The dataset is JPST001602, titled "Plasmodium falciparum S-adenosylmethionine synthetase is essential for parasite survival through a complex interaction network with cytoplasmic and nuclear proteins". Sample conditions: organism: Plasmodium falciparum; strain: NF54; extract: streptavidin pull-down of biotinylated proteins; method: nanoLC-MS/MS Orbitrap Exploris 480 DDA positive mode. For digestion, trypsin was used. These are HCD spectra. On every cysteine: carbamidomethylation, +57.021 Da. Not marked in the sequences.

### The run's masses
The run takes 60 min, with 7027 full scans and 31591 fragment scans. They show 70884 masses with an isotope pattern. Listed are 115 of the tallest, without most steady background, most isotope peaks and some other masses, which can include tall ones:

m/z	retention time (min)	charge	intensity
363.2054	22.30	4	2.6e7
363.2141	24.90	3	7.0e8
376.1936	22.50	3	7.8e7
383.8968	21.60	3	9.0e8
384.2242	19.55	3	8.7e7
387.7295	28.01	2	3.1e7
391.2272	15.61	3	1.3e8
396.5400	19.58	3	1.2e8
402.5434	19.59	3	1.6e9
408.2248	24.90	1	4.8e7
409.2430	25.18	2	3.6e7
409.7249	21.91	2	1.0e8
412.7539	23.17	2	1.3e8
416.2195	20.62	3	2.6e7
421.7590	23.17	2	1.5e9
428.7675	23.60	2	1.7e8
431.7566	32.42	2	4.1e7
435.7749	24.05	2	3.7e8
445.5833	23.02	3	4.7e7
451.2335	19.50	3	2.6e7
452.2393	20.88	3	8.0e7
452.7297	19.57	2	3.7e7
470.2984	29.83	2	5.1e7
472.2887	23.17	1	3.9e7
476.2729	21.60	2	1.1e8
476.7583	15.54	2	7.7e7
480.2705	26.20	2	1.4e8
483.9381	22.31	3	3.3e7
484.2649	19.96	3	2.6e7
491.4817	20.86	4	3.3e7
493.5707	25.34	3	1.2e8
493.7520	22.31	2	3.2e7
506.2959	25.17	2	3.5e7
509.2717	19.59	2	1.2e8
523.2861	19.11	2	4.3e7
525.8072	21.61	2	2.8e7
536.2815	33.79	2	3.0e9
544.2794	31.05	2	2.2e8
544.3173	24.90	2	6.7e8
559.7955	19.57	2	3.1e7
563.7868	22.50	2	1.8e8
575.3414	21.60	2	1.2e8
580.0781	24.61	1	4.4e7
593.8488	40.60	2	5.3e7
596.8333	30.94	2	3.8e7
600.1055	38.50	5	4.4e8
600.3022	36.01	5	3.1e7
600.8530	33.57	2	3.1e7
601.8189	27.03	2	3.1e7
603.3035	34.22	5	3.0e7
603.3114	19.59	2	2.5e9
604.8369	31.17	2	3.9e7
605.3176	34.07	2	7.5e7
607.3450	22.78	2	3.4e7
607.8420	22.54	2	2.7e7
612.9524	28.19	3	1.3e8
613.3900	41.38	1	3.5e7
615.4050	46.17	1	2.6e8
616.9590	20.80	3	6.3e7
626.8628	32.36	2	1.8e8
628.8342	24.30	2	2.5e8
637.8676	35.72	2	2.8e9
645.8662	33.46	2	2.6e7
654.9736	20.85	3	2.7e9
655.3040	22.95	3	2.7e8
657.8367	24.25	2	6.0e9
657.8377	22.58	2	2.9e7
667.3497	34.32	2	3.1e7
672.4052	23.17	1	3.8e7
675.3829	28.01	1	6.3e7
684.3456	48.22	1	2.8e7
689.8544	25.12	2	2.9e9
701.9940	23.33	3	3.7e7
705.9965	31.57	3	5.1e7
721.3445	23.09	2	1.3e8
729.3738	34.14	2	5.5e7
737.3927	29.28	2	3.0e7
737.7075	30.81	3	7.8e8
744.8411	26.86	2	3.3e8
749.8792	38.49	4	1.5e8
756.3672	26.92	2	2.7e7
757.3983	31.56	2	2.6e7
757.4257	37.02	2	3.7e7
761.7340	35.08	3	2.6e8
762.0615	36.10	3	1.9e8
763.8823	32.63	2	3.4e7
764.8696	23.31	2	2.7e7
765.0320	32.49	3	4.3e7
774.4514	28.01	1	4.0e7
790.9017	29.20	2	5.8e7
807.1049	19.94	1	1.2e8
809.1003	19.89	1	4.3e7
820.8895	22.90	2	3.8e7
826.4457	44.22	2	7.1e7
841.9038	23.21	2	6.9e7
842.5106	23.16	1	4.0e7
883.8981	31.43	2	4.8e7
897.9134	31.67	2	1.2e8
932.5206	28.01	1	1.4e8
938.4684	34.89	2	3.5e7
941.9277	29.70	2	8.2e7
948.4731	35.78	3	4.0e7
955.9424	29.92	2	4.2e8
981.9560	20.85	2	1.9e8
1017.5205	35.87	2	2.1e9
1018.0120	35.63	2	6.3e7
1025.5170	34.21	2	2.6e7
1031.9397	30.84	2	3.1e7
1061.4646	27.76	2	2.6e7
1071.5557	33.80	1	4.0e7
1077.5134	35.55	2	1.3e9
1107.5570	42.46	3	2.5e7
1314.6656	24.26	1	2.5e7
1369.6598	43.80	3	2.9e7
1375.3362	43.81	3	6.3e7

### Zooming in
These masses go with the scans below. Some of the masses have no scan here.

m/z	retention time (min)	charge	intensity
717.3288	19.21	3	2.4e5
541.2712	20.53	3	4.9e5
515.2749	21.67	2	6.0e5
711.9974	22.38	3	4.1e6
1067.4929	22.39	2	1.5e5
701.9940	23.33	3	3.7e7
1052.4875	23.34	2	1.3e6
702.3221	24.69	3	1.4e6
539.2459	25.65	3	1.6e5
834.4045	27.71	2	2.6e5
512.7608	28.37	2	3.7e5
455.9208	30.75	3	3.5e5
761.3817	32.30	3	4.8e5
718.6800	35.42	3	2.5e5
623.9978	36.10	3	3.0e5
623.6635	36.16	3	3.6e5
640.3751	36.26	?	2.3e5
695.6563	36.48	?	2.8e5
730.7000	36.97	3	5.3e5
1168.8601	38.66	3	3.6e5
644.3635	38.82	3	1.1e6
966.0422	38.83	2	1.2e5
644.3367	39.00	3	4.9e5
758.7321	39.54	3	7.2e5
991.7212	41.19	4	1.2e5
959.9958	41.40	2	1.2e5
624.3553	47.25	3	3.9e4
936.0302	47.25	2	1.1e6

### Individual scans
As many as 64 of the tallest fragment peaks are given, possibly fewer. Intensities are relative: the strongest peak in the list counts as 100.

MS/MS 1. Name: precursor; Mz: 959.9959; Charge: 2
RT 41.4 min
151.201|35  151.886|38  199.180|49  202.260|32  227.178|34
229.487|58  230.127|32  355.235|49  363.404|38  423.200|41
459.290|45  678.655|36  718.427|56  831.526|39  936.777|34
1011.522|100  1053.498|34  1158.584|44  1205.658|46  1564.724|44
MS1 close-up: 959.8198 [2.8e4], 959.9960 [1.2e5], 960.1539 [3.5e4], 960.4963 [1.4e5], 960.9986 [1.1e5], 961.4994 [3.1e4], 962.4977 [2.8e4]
Identified fragments: 459.29 = y4; 1011.52 = y8; 1158.58 = y9 +F; 1564.72 = y12 +MQF; 227.18 = b2 +LL; 355.24 = b3 +Q; 199.18 = a2
Top hit: LLQMQFFPEYYVVNK (confidence 0.90)

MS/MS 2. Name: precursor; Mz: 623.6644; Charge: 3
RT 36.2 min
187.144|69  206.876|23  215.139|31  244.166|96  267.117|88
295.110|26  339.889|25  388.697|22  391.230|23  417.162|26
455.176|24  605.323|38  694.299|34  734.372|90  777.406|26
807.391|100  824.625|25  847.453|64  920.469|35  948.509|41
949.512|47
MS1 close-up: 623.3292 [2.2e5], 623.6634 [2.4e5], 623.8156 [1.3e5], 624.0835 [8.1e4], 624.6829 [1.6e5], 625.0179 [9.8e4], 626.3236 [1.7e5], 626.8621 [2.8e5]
Identified fragments: 244.17 = y2 +PK; 391.23 = y3 +F; 605.32 = y5 +VD; 734.37 = y6 +E; 847.45 = y7 +L; 948.51 = y8 +T; 694.30 = b6; 807.39 = b7 +L; 920.47 = b8 +I; 187.14 = int(IT-CO); 215.14 = int(IT); 949.51 = y8 iso1
Top hit: YSDKEALITLEVDFPK selected as M+1 (confidence 0.99)

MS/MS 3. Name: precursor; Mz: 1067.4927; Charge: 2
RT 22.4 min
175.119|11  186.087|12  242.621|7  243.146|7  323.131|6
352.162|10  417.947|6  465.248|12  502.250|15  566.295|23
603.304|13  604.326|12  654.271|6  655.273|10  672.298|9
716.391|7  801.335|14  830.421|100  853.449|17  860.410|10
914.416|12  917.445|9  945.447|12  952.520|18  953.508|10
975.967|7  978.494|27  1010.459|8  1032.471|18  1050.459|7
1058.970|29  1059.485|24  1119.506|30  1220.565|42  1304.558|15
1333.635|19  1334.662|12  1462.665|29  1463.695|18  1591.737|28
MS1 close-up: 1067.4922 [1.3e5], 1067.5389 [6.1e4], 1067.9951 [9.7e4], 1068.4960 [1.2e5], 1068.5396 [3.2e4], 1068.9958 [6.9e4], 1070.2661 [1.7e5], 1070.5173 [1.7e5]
Identified fragments: 175.12 = y1 +R; 604.33 = y5; 830.42 = y7 +PE; 945.45 = y8 +D; 1032.47 = y9 +S; 1119.51 = y10 +S; 1220.57 = y11 +T; 1333.64 = y12 +L; 1462.67 = y13 +E; 1591.74 = y14 +E; 860.41 = y15++ +K; 917.45 = y16++ +N; 1010.46 = y18++ +AD; 186.09 = b2 +NA; 672.30 = b6; 801.34 = b7 +E; 914.42 = b8 +L; 1304.56 = b12; 655.27 = b6-NH3; 1058.97 = precursor-NH3++; 243.15 = int(NK)
Top hit: NADNKEELTSSDPEGQIMR (confidence 0.99)

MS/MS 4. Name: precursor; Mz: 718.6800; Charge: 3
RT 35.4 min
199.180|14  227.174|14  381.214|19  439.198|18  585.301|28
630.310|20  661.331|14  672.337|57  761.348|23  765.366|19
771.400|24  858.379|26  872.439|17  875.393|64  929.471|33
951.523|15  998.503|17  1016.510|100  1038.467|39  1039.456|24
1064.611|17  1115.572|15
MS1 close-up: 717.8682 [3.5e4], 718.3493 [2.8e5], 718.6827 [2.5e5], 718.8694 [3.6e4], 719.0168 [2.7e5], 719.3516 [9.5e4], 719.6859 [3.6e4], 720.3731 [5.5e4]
Identified fragments: 381.21 = y3 +FSK; 585.30 = y5 +GF; 672.34 = y6 +S; 771.40 = y7 +V; 872.44 = y8 +T; 929.47 = y9 +G; 1016.51 = y10 +S; 1115.57 = y11 +V; 630.31 = b6; 761.35 = b7 +M; 875.39 = b8 +N; 1038.47 = b9 +Y; 998.50 = y10-H2O; 858.38 = b8-NH3; 439.20 = int(SGFF)
Top hit: DGTKVEMNYVSGTVSGFFSK selected as M+1 (confidence 0.99)

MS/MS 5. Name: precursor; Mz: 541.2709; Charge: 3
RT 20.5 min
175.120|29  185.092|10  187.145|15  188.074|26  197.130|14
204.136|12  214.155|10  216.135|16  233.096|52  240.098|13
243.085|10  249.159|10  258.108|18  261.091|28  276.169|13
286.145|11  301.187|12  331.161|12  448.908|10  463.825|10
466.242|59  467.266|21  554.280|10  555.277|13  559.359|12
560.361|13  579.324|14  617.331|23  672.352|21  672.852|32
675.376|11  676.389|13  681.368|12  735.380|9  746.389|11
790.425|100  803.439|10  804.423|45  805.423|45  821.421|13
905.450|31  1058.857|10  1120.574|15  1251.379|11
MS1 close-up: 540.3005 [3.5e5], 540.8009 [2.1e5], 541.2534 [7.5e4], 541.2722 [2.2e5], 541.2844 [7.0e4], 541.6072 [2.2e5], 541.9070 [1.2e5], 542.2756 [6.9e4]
Identified fragments: 175.12 = y1 +R; 466.24 = y3 +YQ; 579.32 = y4 +I; 790.43 = y6 +PN; 905.45 = y7 +D; 1120.57 = y9 +SK; 617.33 = y10++ +L; 681.37 = y11++ +Q; 261.09 = b2 +ME; 672.35 = y11-H2O++; 672.85 = y11-NH3++; 233.10 = a2; 216.14 = int(SK); 240.10 = int(EQ-H2O); 258.11 = int(EQ); 331.16 = int(SKD)
Top hit: MEQLSKDPNIYQR (confidence 0.99)

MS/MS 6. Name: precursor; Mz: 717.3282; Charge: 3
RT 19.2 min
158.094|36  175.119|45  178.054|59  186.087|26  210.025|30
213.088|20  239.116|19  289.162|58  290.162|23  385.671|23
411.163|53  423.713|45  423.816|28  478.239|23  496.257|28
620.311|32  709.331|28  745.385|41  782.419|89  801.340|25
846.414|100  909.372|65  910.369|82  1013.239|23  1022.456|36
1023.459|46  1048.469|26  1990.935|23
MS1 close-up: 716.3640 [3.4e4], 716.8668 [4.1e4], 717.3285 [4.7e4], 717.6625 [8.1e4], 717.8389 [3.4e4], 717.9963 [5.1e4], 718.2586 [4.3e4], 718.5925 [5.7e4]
Relative to scan 3, the neutral mass is about 15.99 Da heavier. Shared peaks include scan 3's b2, b7 and y1. Shifted by that mass: scan 3's y5 to 620.31, y7 to 846.41, y9 to 1048.47.
Identified fragments: 175.12 = y1 +R; 620.31 = y5; 846.41 = y7 +PE; 423.71 = y7++; 1048.47 = y9 +SD; 186.09 = b2 +NA; 801.34 = b7; 782.42 = y7-CH4SO; 158.09 = a2
Top hit: NADNKEELTSSDPEGQIM[+15.9949]R (confidence 0.90)

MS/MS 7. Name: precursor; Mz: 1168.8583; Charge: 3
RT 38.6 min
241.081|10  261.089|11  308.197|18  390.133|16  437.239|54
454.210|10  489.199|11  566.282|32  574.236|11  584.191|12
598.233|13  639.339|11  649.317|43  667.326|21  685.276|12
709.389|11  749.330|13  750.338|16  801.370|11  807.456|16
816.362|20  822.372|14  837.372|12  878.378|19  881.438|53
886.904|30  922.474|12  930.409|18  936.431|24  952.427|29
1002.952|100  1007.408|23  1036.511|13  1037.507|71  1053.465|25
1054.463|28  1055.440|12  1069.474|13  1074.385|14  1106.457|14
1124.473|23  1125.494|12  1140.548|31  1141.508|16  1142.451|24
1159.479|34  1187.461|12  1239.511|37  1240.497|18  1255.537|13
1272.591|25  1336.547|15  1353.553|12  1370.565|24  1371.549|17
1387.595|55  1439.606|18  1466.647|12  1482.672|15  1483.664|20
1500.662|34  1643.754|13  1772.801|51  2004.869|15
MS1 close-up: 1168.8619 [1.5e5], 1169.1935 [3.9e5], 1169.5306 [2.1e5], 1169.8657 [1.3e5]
Identified fragments: 750.34 = y6; 837.37 = y7 +S; 1124.47 = y10 +ATD; 1239.51 = y11 +D; 1439.61 = y13 +TV; 2004.87 = y18; 1002.95 = y18++; 816.36 = b7; 930.41 = b8 +N; 1159.48 = b10 +ND; 1387.60 = b12 +ID; 1500.66 = b13 +L; 1106.46 = y10-H2O; 1142.45 = b10-NH3; 1255.54 = b11-NH3; 1370.57 = b12-NH3; 1482.67 = b13-H2O; 1483.66 = b13-NH3; 308.20 = int(LPP); 390.13 = int(MEE); 437.24 = int(PPLE); 489.20 = int(MEEV); 566.28 = int(PPLEE)
Top hit: LSIDEEENNDIDLPPLEETVDATDSKMEEVD (confidence 0.90)

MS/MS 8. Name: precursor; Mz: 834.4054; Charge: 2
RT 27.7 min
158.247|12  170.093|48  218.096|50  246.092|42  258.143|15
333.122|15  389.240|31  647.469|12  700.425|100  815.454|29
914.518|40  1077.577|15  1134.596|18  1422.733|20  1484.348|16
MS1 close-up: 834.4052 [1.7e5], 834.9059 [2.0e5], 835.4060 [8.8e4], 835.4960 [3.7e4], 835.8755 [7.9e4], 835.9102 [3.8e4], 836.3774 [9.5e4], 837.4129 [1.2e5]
Identified fragments: 389.24 = y3 +IEK; 700.43 = y6 +PTI; 815.45 = y7 +D; 914.52 = y8 +V; 1077.58 = y9 +Y; 1134.60 = y10 +G; 1422.73 = y13 +SSN; 246.09 = b2 +NM; 333.12 = b3 +S; 258.14 = y2-H2O; 218.10 = a2
Top hit: NMSSNGYVDPTIIEK (confidence 0.99)

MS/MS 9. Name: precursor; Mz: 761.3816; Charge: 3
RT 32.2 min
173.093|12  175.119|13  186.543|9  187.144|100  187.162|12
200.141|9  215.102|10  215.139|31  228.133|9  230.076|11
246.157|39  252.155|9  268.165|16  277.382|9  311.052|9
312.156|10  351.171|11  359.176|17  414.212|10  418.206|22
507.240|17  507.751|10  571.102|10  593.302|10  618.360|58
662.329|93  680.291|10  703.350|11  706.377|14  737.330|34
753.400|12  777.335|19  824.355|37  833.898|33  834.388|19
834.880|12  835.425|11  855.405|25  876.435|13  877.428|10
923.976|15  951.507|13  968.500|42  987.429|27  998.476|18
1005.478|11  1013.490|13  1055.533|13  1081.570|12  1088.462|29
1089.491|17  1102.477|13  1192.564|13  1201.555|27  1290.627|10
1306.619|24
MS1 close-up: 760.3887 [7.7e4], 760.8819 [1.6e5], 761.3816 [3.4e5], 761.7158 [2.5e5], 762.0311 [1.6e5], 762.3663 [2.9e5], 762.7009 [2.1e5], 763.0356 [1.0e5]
Identified fragments: 175.12 = y1 +R; 246.16 = y2 +A; 418.21 = y4 +GD; 680.29 = y6 +FD; 737.33 = y7 +G; 824.36 = y8 +S; 987.43 = y9 +Y; 1088.46 = y10 +T; 1201.56 = y11 +I; 414.21 = b3 +IYH; 855.41 = b7; 968.50 = b8 +I; 1081.57 = b9 +I; 876.44 = y16-H2O++; 923.98 = b16-H2O++
Top hit: IYHVNNNIIITYSGFDGDAR (confidence 0.99)

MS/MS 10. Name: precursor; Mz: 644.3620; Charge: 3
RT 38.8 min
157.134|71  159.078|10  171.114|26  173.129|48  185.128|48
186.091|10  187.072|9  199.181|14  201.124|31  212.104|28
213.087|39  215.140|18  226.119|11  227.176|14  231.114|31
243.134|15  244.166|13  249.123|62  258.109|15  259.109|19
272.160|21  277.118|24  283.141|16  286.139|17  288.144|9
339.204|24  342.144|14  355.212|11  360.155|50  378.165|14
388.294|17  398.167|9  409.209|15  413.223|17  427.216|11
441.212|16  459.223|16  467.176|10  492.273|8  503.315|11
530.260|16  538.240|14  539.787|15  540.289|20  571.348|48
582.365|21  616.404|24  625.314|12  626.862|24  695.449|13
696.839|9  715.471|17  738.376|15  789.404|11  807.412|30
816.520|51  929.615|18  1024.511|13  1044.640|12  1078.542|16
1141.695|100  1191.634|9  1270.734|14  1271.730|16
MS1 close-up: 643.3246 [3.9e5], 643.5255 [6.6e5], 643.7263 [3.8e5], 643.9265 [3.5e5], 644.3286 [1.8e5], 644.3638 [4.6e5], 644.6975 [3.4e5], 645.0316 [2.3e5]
Identified fragments: 388.29 = y3 +LKK; 503.32 = y4 +D; 616.40 = y5 +L; 715.47 = y6 +V; 816.52 = y7 +T; 929.62 = y8 +I; 1044.64 = y9 +D; 1141.70 = y10 +P; 571.35 = y10++; 1270.73 = y11 +E; 277.12 = b2 +EF; 378.17 = b3 +T; 626.86 = y11-H2O++; 259.11 = b2-H2O; 360.16 = b3-H2O; 459.22 = b4-H2O; 530.26 = b5-H2O; 249.12 = a2; 272.16 = int(TVA); 1271.73 = y11 iso1
Top hit: EFTVAIEPDITVLDLKK (confidence 0.99)

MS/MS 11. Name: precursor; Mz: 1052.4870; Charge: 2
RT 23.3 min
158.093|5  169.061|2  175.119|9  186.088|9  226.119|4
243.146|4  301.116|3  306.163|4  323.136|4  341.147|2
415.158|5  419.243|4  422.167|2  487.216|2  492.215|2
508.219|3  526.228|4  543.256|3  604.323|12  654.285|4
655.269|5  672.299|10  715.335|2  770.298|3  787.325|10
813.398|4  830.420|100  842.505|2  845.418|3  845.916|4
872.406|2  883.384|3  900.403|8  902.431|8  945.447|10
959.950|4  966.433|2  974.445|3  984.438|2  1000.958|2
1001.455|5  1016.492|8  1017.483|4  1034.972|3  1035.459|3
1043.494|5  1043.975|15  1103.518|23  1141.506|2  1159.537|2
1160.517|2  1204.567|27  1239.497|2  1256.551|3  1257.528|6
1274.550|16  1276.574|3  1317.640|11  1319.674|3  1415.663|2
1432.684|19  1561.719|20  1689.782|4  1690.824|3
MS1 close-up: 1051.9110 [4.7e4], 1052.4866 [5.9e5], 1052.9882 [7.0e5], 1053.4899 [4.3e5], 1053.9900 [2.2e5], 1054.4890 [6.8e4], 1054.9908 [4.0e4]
Identified fragments: 175.12 = y1 +R; 306.16 = y2 +M; 419.24 = y3 +I; 604.32 = y5 +GQ; 830.42 = y7 +PE; 945.45 = y8 +D; 1016.49 = y9 +A; 1103.52 = y10 +S; 1204.57 = y11 +T; 1317.64 = y12 +L; 1432.68 = y13 +D; 1561.72 = y14 +E; 1689.78 = y15 +K; 845.42 = y15++; 902.43 = y16++ +N; 959.95 = y17++ +D; 186.09 = b2 +NA; 301.12 = b3 +D; 415.16 = b4 +N; 543.26 = b5 +K; 672.30 = b6 +E; 787.33 = b7 +D; 900.40 = b8 +L; 1001.46 = b9 +T; 1159.54 = b11 +SA; 1274.55 = b12 +D; 813.40 = y7-NH3; 1415.66 = y13-NH3; 169.06 = b2-NH3; 526.23 = b5-NH3; 654.29 = b6-H2O; 655.27 = b6-NH3; 770.30 = b7-NH3; 883.38 = b8-NH3; 984.44 = b9-NH3; 1141.51 = b11-H2O; 1256.55 = b12-H2O; 1257.53 = b12-NH3; 158.09 = a2; 1043.49 = precursor-H2O++; 1043.98 = precursor-NH3++; 243.15 = int(NK); 487.22 = int(DNKE); 845.92 = y15++ iso1
Top hit: NADNKEDLTSADPEGQIMR (confidence 0.99)

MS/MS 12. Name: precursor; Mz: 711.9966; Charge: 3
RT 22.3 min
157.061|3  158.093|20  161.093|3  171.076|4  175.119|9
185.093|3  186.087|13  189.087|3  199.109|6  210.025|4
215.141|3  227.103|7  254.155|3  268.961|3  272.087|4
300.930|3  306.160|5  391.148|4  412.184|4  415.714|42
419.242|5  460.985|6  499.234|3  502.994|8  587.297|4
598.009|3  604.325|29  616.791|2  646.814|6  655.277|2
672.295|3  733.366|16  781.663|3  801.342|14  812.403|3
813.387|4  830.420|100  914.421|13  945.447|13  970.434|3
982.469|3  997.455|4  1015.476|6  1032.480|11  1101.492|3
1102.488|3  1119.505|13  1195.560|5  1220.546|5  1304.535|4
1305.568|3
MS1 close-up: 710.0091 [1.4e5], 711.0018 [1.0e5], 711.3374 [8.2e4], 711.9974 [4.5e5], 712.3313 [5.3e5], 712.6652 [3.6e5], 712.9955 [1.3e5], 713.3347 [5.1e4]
The same neutral mass as scan 3, at another charge and at about the same time. The peaks in common include that scan's b8, y1, y5, y7, y8, y9, y10 and y11.
Identified fragments: 175.12 = y1 +R; 306.16 = y2 +M; 419.24 = y3 +I; 604.33 = y5 +GQ; 733.37 = y6 +E; 830.42 = y7 +P; 415.71 = y7++; 945.45 = y8 +D; 1032.48 = y9 +S; 1119.51 = y10 +S; 1220.55 = y11 +T; 186.09 = b2 +NA; 672.30 = b6; 801.34 = b7 +E; 914.42 = b8 +L; 1015.48 = b9 +T; 1102.49 = b10 +S; 587.30 = y5-NH3; 812.40 = y7-H2O; 813.39 = y7-NH3; 1101.49 = y10-H2O; 655.28 = b6-NH3; 997.46 = b9-H2O; 499.23 = b9-H2O++; 158.09 = a2; 161.09 = int(TS-CO); 171.08 = int(TS-H2O); 189.09 = int(TS); 199.11 = int(PE-CO); 215.14 = int(LT); 227.10 = int(PE); 391.15 = int(TSSD); 412.18 = int(PEGQ)
Top hit: NADNKEELTSSDPEGQIMR (confidence 0.99)

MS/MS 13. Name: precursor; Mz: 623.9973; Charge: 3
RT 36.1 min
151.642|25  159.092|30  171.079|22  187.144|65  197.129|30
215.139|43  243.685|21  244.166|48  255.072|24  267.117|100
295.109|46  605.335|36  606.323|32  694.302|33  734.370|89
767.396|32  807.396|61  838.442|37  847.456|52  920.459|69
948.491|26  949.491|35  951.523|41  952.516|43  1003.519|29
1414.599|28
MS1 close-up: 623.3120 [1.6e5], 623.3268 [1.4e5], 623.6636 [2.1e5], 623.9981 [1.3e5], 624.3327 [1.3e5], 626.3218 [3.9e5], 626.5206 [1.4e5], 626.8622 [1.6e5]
Identified fragments: 244.17 = y2 +PK; 605.34 = y5 +VDF; 734.37 = y6 +E; 847.46 = y7 +L; 948.49 = y8 +T; 694.30 = b6; 807.40 = b7 +L; 920.46 = b8 +I; 1003.52 = b9-H2O; 187.14 = int(IT-CO); 197.13 = int(IT-H2O); 215.14 = int(IT); 949.49 = y8 iso1
Top hit: YSDKEALITLEVDFPK selected as M+2 (confidence 0.90)

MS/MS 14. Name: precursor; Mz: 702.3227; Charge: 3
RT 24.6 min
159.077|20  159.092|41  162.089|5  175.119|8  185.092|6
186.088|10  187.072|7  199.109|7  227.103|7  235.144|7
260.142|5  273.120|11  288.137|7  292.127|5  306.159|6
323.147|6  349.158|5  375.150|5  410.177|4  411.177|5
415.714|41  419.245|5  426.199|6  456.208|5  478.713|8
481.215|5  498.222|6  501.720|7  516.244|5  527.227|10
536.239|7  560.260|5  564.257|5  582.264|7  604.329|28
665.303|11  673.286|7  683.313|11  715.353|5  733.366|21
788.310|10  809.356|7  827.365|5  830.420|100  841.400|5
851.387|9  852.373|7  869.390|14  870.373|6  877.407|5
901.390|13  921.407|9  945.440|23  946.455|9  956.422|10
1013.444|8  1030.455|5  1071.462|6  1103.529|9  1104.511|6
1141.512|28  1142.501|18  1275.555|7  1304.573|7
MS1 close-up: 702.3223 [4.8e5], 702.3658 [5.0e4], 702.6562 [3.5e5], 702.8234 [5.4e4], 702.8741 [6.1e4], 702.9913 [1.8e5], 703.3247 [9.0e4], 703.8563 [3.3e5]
Relative to scan 11, this peptide measures about 0.99 Da heavier. The peaks in common include that scan's y1, y2, y3, y5, y7, y8 and y10. Moved by the same mass: that scan's b2 to 187.07, b6 to 673.29, b7 to 788.31, b8 to 901.39, b12 to 1275.56.
Identified fragments: 175.12 = y1 +R; 306.16 = y2 +M; 419.25 = y3 +I; 604.33 = y5 +GQ; 733.37 = y6 +E; 830.42 = y7 +P; 415.71 = y7++; 945.44 = y8 +D; 1103.53 = y10 +SA; 187.07 = b2 +N[+0.9840]A; 673.29 = b6; 788.31 = b7 +D; 901.39 = b8 +L; 501.72 = b9++ +T; 1275.56 = b12 +SAD; 715.35 = y6-H2O; 1071.46 = b10-H2O; 536.24 = b10-H2O++; 1142.50 = b11-H2O; 159.08 = a2; 186.09 = int(GQ); 199.11 = int(PE-CO); 227.10 = int(PE); 375.15 = int(TSAD)
Top hit: N[+0.9840]ADNKEDLTSADPEGQIMR (confidence 0.80) / NADN[+0.9840]KEDLTSADPEGQIMR (confidence 0.15)
These differ only in where the modification sits.

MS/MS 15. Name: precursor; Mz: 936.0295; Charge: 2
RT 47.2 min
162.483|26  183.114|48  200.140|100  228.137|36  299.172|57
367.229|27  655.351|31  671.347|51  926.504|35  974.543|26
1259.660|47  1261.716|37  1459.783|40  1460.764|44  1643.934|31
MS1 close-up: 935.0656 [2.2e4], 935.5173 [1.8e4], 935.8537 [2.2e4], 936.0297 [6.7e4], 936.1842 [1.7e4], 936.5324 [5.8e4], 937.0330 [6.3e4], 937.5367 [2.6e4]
Identified fragments: 671.35 = y6; 1259.66 = y12; 1459.78 = y14 +SL; 1643.93 = y16 +AL; 228.14 = b2 +QV; 299.17 = b3 +A; 974.54 = b10; 200.14 = a2
Top hit: QVALSLASGFLLHPAVTF (confidence 0.90)

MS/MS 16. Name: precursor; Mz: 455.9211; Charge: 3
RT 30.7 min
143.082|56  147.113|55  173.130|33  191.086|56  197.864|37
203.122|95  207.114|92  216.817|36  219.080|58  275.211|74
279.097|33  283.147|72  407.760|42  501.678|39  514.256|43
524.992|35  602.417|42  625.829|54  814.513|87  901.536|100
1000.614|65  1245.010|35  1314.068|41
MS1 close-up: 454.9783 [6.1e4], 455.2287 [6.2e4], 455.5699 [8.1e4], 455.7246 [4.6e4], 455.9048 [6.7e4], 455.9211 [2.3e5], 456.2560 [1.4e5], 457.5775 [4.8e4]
Identified fragments: 147.11 = y1 +K; 275.21 = y2 +K; 814.51 = y7; 407.76 = y7++; 901.54 = y8 +S; 1000.61 = y9 +V; 207.11 = a2; 191.09 = int(SM-CO); 219.08 = int(SM)
Top hit: FSMVSPDTILKK (confidence 0.99)

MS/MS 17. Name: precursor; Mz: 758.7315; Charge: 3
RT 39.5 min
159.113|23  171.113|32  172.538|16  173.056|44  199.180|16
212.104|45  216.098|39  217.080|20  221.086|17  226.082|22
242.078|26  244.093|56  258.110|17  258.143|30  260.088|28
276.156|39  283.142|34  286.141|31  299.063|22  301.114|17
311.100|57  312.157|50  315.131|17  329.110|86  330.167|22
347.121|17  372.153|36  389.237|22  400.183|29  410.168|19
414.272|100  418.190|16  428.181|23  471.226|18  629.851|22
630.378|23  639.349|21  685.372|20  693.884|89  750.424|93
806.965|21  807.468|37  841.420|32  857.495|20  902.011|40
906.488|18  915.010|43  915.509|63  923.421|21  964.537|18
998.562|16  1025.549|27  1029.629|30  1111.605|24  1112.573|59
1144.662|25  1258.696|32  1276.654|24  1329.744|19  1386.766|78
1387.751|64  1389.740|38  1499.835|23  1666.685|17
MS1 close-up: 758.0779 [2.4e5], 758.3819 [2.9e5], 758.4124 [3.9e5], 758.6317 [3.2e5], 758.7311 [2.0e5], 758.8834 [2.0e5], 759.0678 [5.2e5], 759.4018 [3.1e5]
Identified fragments: 276.16 = y2 +EK; 389.24 = y3 +I; 630.38 = y5 +QL; 1029.63 = y9; 1144.66 = y10 +D; 1258.70 = y11 +N; 629.85 = y11++; 1329.74 = y12 +A; 1386.77 = y13 +G; 693.88 = y13++; 1499.84 = y14 +L; 750.42 = y14++; 806.97 = y15++ +L; 857.50 = y16++ +T; 915.01 = y17++ +D; 964.54 = y18++ +V; 173.06 = b2 +N[+0.9840]G; 260.09 = b3 +S; 347.12 = b4 +S; 258.14 = y2-H2O; 685.37 = y13-NH3++; 906.49 = y17-NH3++; 242.08 = b3-H2O; 329.11 = b4-H2O; 428.18 = b5-H2O; 171.11 = int(LG); 217.08 = int(DT); 301.11 = int(AND); 312.16 = int(DTL-H2O); 330.17 = int(DTL); 807.47 = y15++ iso1; 915.51 = y17++ iso1
Top hit: N[+0.9840]GSSVDTLLGANDSALKQLIEK (confidence 0.98)

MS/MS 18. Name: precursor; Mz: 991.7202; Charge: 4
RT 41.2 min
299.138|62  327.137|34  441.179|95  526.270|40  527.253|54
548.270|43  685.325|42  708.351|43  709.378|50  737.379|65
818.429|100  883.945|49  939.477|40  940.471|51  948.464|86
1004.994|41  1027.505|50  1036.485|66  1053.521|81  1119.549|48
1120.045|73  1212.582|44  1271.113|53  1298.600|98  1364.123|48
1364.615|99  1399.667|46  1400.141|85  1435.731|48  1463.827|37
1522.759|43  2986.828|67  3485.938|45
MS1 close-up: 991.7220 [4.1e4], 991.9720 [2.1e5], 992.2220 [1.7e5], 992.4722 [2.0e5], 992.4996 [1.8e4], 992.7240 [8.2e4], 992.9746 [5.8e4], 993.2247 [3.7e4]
Identified fragments: 548.27 = y5; 685.33 = y6 +H; 940.47 = y9 +VGV; 1027.51 = y10 +S; 1435.73 = y14; 1522.76 = y15 +S; 818.43 = y16++ +L; 883.95 = y17++ +M; 948.46 = y18++ +E; 1004.99 = y19++ +I; 1119.55 = y21++ +ND; 1212.58 = y23++ +GE; 1298.60 = y25++ +GD; 1364.12 = y26++ +M; 1399.67 = y27++ +A; 327.14 = b2 +YY; 441.18 = b3 +N; 939.48 = y18-H2O++; 1053.52 = y20-H2O++; 1036.49 = b9-NH3; 299.14 = a2; 1120.05 = y21++ iso1; 1364.62 = y26++ iso1
Top hit: YYNISLNNALAMGDGENDIEMLSGLTHSVGVHNASEK (confidence 0.90)

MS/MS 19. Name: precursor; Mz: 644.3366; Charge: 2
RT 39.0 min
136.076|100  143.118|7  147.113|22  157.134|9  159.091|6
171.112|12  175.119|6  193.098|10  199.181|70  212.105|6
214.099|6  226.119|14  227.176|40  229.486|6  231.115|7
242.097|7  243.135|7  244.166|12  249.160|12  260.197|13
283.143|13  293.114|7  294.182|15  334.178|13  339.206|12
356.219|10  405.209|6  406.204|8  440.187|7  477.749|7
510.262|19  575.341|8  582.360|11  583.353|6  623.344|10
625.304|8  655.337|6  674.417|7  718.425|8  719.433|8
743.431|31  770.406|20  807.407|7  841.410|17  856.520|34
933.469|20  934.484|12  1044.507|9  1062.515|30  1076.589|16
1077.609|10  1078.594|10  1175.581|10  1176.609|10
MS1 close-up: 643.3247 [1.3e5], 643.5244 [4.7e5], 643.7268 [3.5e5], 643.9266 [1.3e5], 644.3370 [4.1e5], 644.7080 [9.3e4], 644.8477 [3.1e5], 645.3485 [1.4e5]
Identified fragments: none made
Top hit: unidentified

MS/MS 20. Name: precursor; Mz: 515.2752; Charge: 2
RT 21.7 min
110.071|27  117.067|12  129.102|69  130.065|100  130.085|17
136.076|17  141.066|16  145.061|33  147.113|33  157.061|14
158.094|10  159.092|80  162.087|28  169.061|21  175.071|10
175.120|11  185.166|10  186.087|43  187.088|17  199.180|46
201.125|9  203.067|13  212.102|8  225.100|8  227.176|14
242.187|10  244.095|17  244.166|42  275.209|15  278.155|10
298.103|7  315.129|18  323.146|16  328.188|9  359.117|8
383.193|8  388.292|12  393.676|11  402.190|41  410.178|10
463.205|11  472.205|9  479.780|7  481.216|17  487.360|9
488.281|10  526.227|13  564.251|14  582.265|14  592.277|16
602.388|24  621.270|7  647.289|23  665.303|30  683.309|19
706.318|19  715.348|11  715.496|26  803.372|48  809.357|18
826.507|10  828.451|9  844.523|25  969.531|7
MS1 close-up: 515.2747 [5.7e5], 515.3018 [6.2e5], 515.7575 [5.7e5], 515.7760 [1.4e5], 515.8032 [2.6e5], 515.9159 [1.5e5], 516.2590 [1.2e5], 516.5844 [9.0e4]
Identified fragments: 147.11 = y1 +K; 278.16 = y2 +M; 592.28 = y5 +ANE; 706.32 = y6 +N; 803.37 = y7 +P; 402.19 = y7++; 227.18 = b2 +LL; 129.10 = y1-H2O; 130.09 = y1-NH3; 393.68 = y7-NH3++; 199.18 = a2
Top hit: LLPNANEMK (confidence 0.99)
Likely co-fragmented peptide: ANELDVLKK [z=2] - 186.09 = b2; 275.21 = y2; 315.13 = b3; 388.29 = y3; 487.36 = y4; 602.39 = y5

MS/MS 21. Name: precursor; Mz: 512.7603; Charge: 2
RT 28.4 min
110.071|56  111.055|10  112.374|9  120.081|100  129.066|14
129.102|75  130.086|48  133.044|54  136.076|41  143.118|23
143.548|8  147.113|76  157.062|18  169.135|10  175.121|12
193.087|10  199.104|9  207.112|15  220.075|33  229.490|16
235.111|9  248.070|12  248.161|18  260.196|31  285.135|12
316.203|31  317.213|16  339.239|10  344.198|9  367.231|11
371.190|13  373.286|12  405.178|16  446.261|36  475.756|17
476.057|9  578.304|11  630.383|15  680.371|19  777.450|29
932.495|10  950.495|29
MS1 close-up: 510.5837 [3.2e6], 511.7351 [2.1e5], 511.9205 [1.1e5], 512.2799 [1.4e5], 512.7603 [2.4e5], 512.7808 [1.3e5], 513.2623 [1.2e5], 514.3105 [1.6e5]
Identified fragments: 147.11 = y1 +K; 260.20 = y2 +L; 630.38 = y6; 777.45 = y7 +F; 248.07 = b2 +CS; 129.10 = y1-H2O; 130.09 = y1-NH3; 133.04 = a1; 220.08 = a2; 371.19 = int(DAAI); 405.18 = int(FDAA); 120.08 = F immonium
Top hit: CSFDAAILK (confidence 0.85)

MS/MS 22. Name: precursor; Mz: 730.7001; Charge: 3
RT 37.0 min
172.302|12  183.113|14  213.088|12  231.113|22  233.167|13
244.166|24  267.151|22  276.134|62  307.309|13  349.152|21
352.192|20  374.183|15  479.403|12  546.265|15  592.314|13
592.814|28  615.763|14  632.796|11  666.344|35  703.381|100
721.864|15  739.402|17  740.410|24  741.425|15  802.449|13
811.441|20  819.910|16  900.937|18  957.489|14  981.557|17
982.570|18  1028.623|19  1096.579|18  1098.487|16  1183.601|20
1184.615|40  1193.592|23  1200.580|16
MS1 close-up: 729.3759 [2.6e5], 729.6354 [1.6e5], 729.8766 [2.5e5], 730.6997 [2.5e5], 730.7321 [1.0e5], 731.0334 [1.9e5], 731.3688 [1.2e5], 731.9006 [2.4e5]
Identified fragments: 703.38 = y6; 352.19 = y6++; 802.45 = y7 +V; 1193.59 = y10 +FDE; 900.94 = y15++; 276.13 = b3 +GAF; 349.15 = int(YAN); 374.18 = int(NMK)
Top hit: GAFLYANMKFDEVPSMLQK selected as M+1 (confidence 0.90)

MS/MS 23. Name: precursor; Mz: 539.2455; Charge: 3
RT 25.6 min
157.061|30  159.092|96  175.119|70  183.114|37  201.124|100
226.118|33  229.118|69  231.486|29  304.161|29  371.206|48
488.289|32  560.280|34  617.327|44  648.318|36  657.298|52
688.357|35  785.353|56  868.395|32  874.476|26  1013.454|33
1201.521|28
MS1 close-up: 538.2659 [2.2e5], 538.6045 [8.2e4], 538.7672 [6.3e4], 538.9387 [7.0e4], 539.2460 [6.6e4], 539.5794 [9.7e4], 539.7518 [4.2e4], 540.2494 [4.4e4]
Identified fragments: 175.12 = y1 +R; 304.16 = y2 +E; 657.30 = y5 +SEH; 785.35 = y6 +Q; 1013.45 = y8 +DL; 1201.52 = y10 +GM; 229.12 = b2 +VE; 201.12 = a2; 159.09 = W immonium
Top hit: VEWGMDLQSEHER (confidence 0.99)

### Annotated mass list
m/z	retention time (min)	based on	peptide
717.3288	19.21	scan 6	NADNKEELTSSDPEGQIM[+15.9949]R
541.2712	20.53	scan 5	MEQLSKDPNIYQR
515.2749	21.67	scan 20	LLPNANEMK
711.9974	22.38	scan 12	NADNKEELTSSDPEGQIMR
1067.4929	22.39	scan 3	NADNKEELTSSDPEGQIMR
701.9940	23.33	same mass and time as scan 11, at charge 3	NADNKEDLTSADPEGQIMR
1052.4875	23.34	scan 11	NADNKEDLTSADPEGQIMR
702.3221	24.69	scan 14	N[+0.9840]ADNKEDLTSADPEGQIMR (site uncertain)
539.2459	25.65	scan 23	VEWGMDLQSEHER
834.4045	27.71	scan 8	NMSSNGYVDPTIIEK
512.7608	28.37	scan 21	CSFDAAILK
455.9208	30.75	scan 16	FSMVSPDTILKK
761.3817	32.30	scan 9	IYHVNNNIIITYSGFDGDAR
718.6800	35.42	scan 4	DGTKVEMNYVSGTVSGFFSK selected as M+1
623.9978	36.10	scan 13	YSDKEALITLEVDFPK selected as M+2
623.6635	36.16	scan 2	YSDKEALITLEVDFPK selected as M+1
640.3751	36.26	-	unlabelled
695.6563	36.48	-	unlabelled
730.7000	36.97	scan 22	GAFLYANMKFDEVPSMLQK selected as M+1
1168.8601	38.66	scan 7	LSIDEEENNDIDLPPLEETVDATDSKMEEVD
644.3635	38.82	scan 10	EFTVAIEPDITVLDLKK
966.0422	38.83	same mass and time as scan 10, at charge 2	EFTVAIEPDITVLDLKK
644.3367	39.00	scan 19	unlabelled
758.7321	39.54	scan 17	N[+0.9840]GSSVDTLLGANDSALKQLIEK
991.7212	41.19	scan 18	YYNISLNNALAMGDGENDIEMLSGLTHSVGVHNASEK
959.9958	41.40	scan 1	LLQMQFFPEYYVVNK
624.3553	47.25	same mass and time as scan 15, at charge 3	QVALSLASGFLLHPAVTF
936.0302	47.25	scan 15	QVALSLASGFLLHPAVTF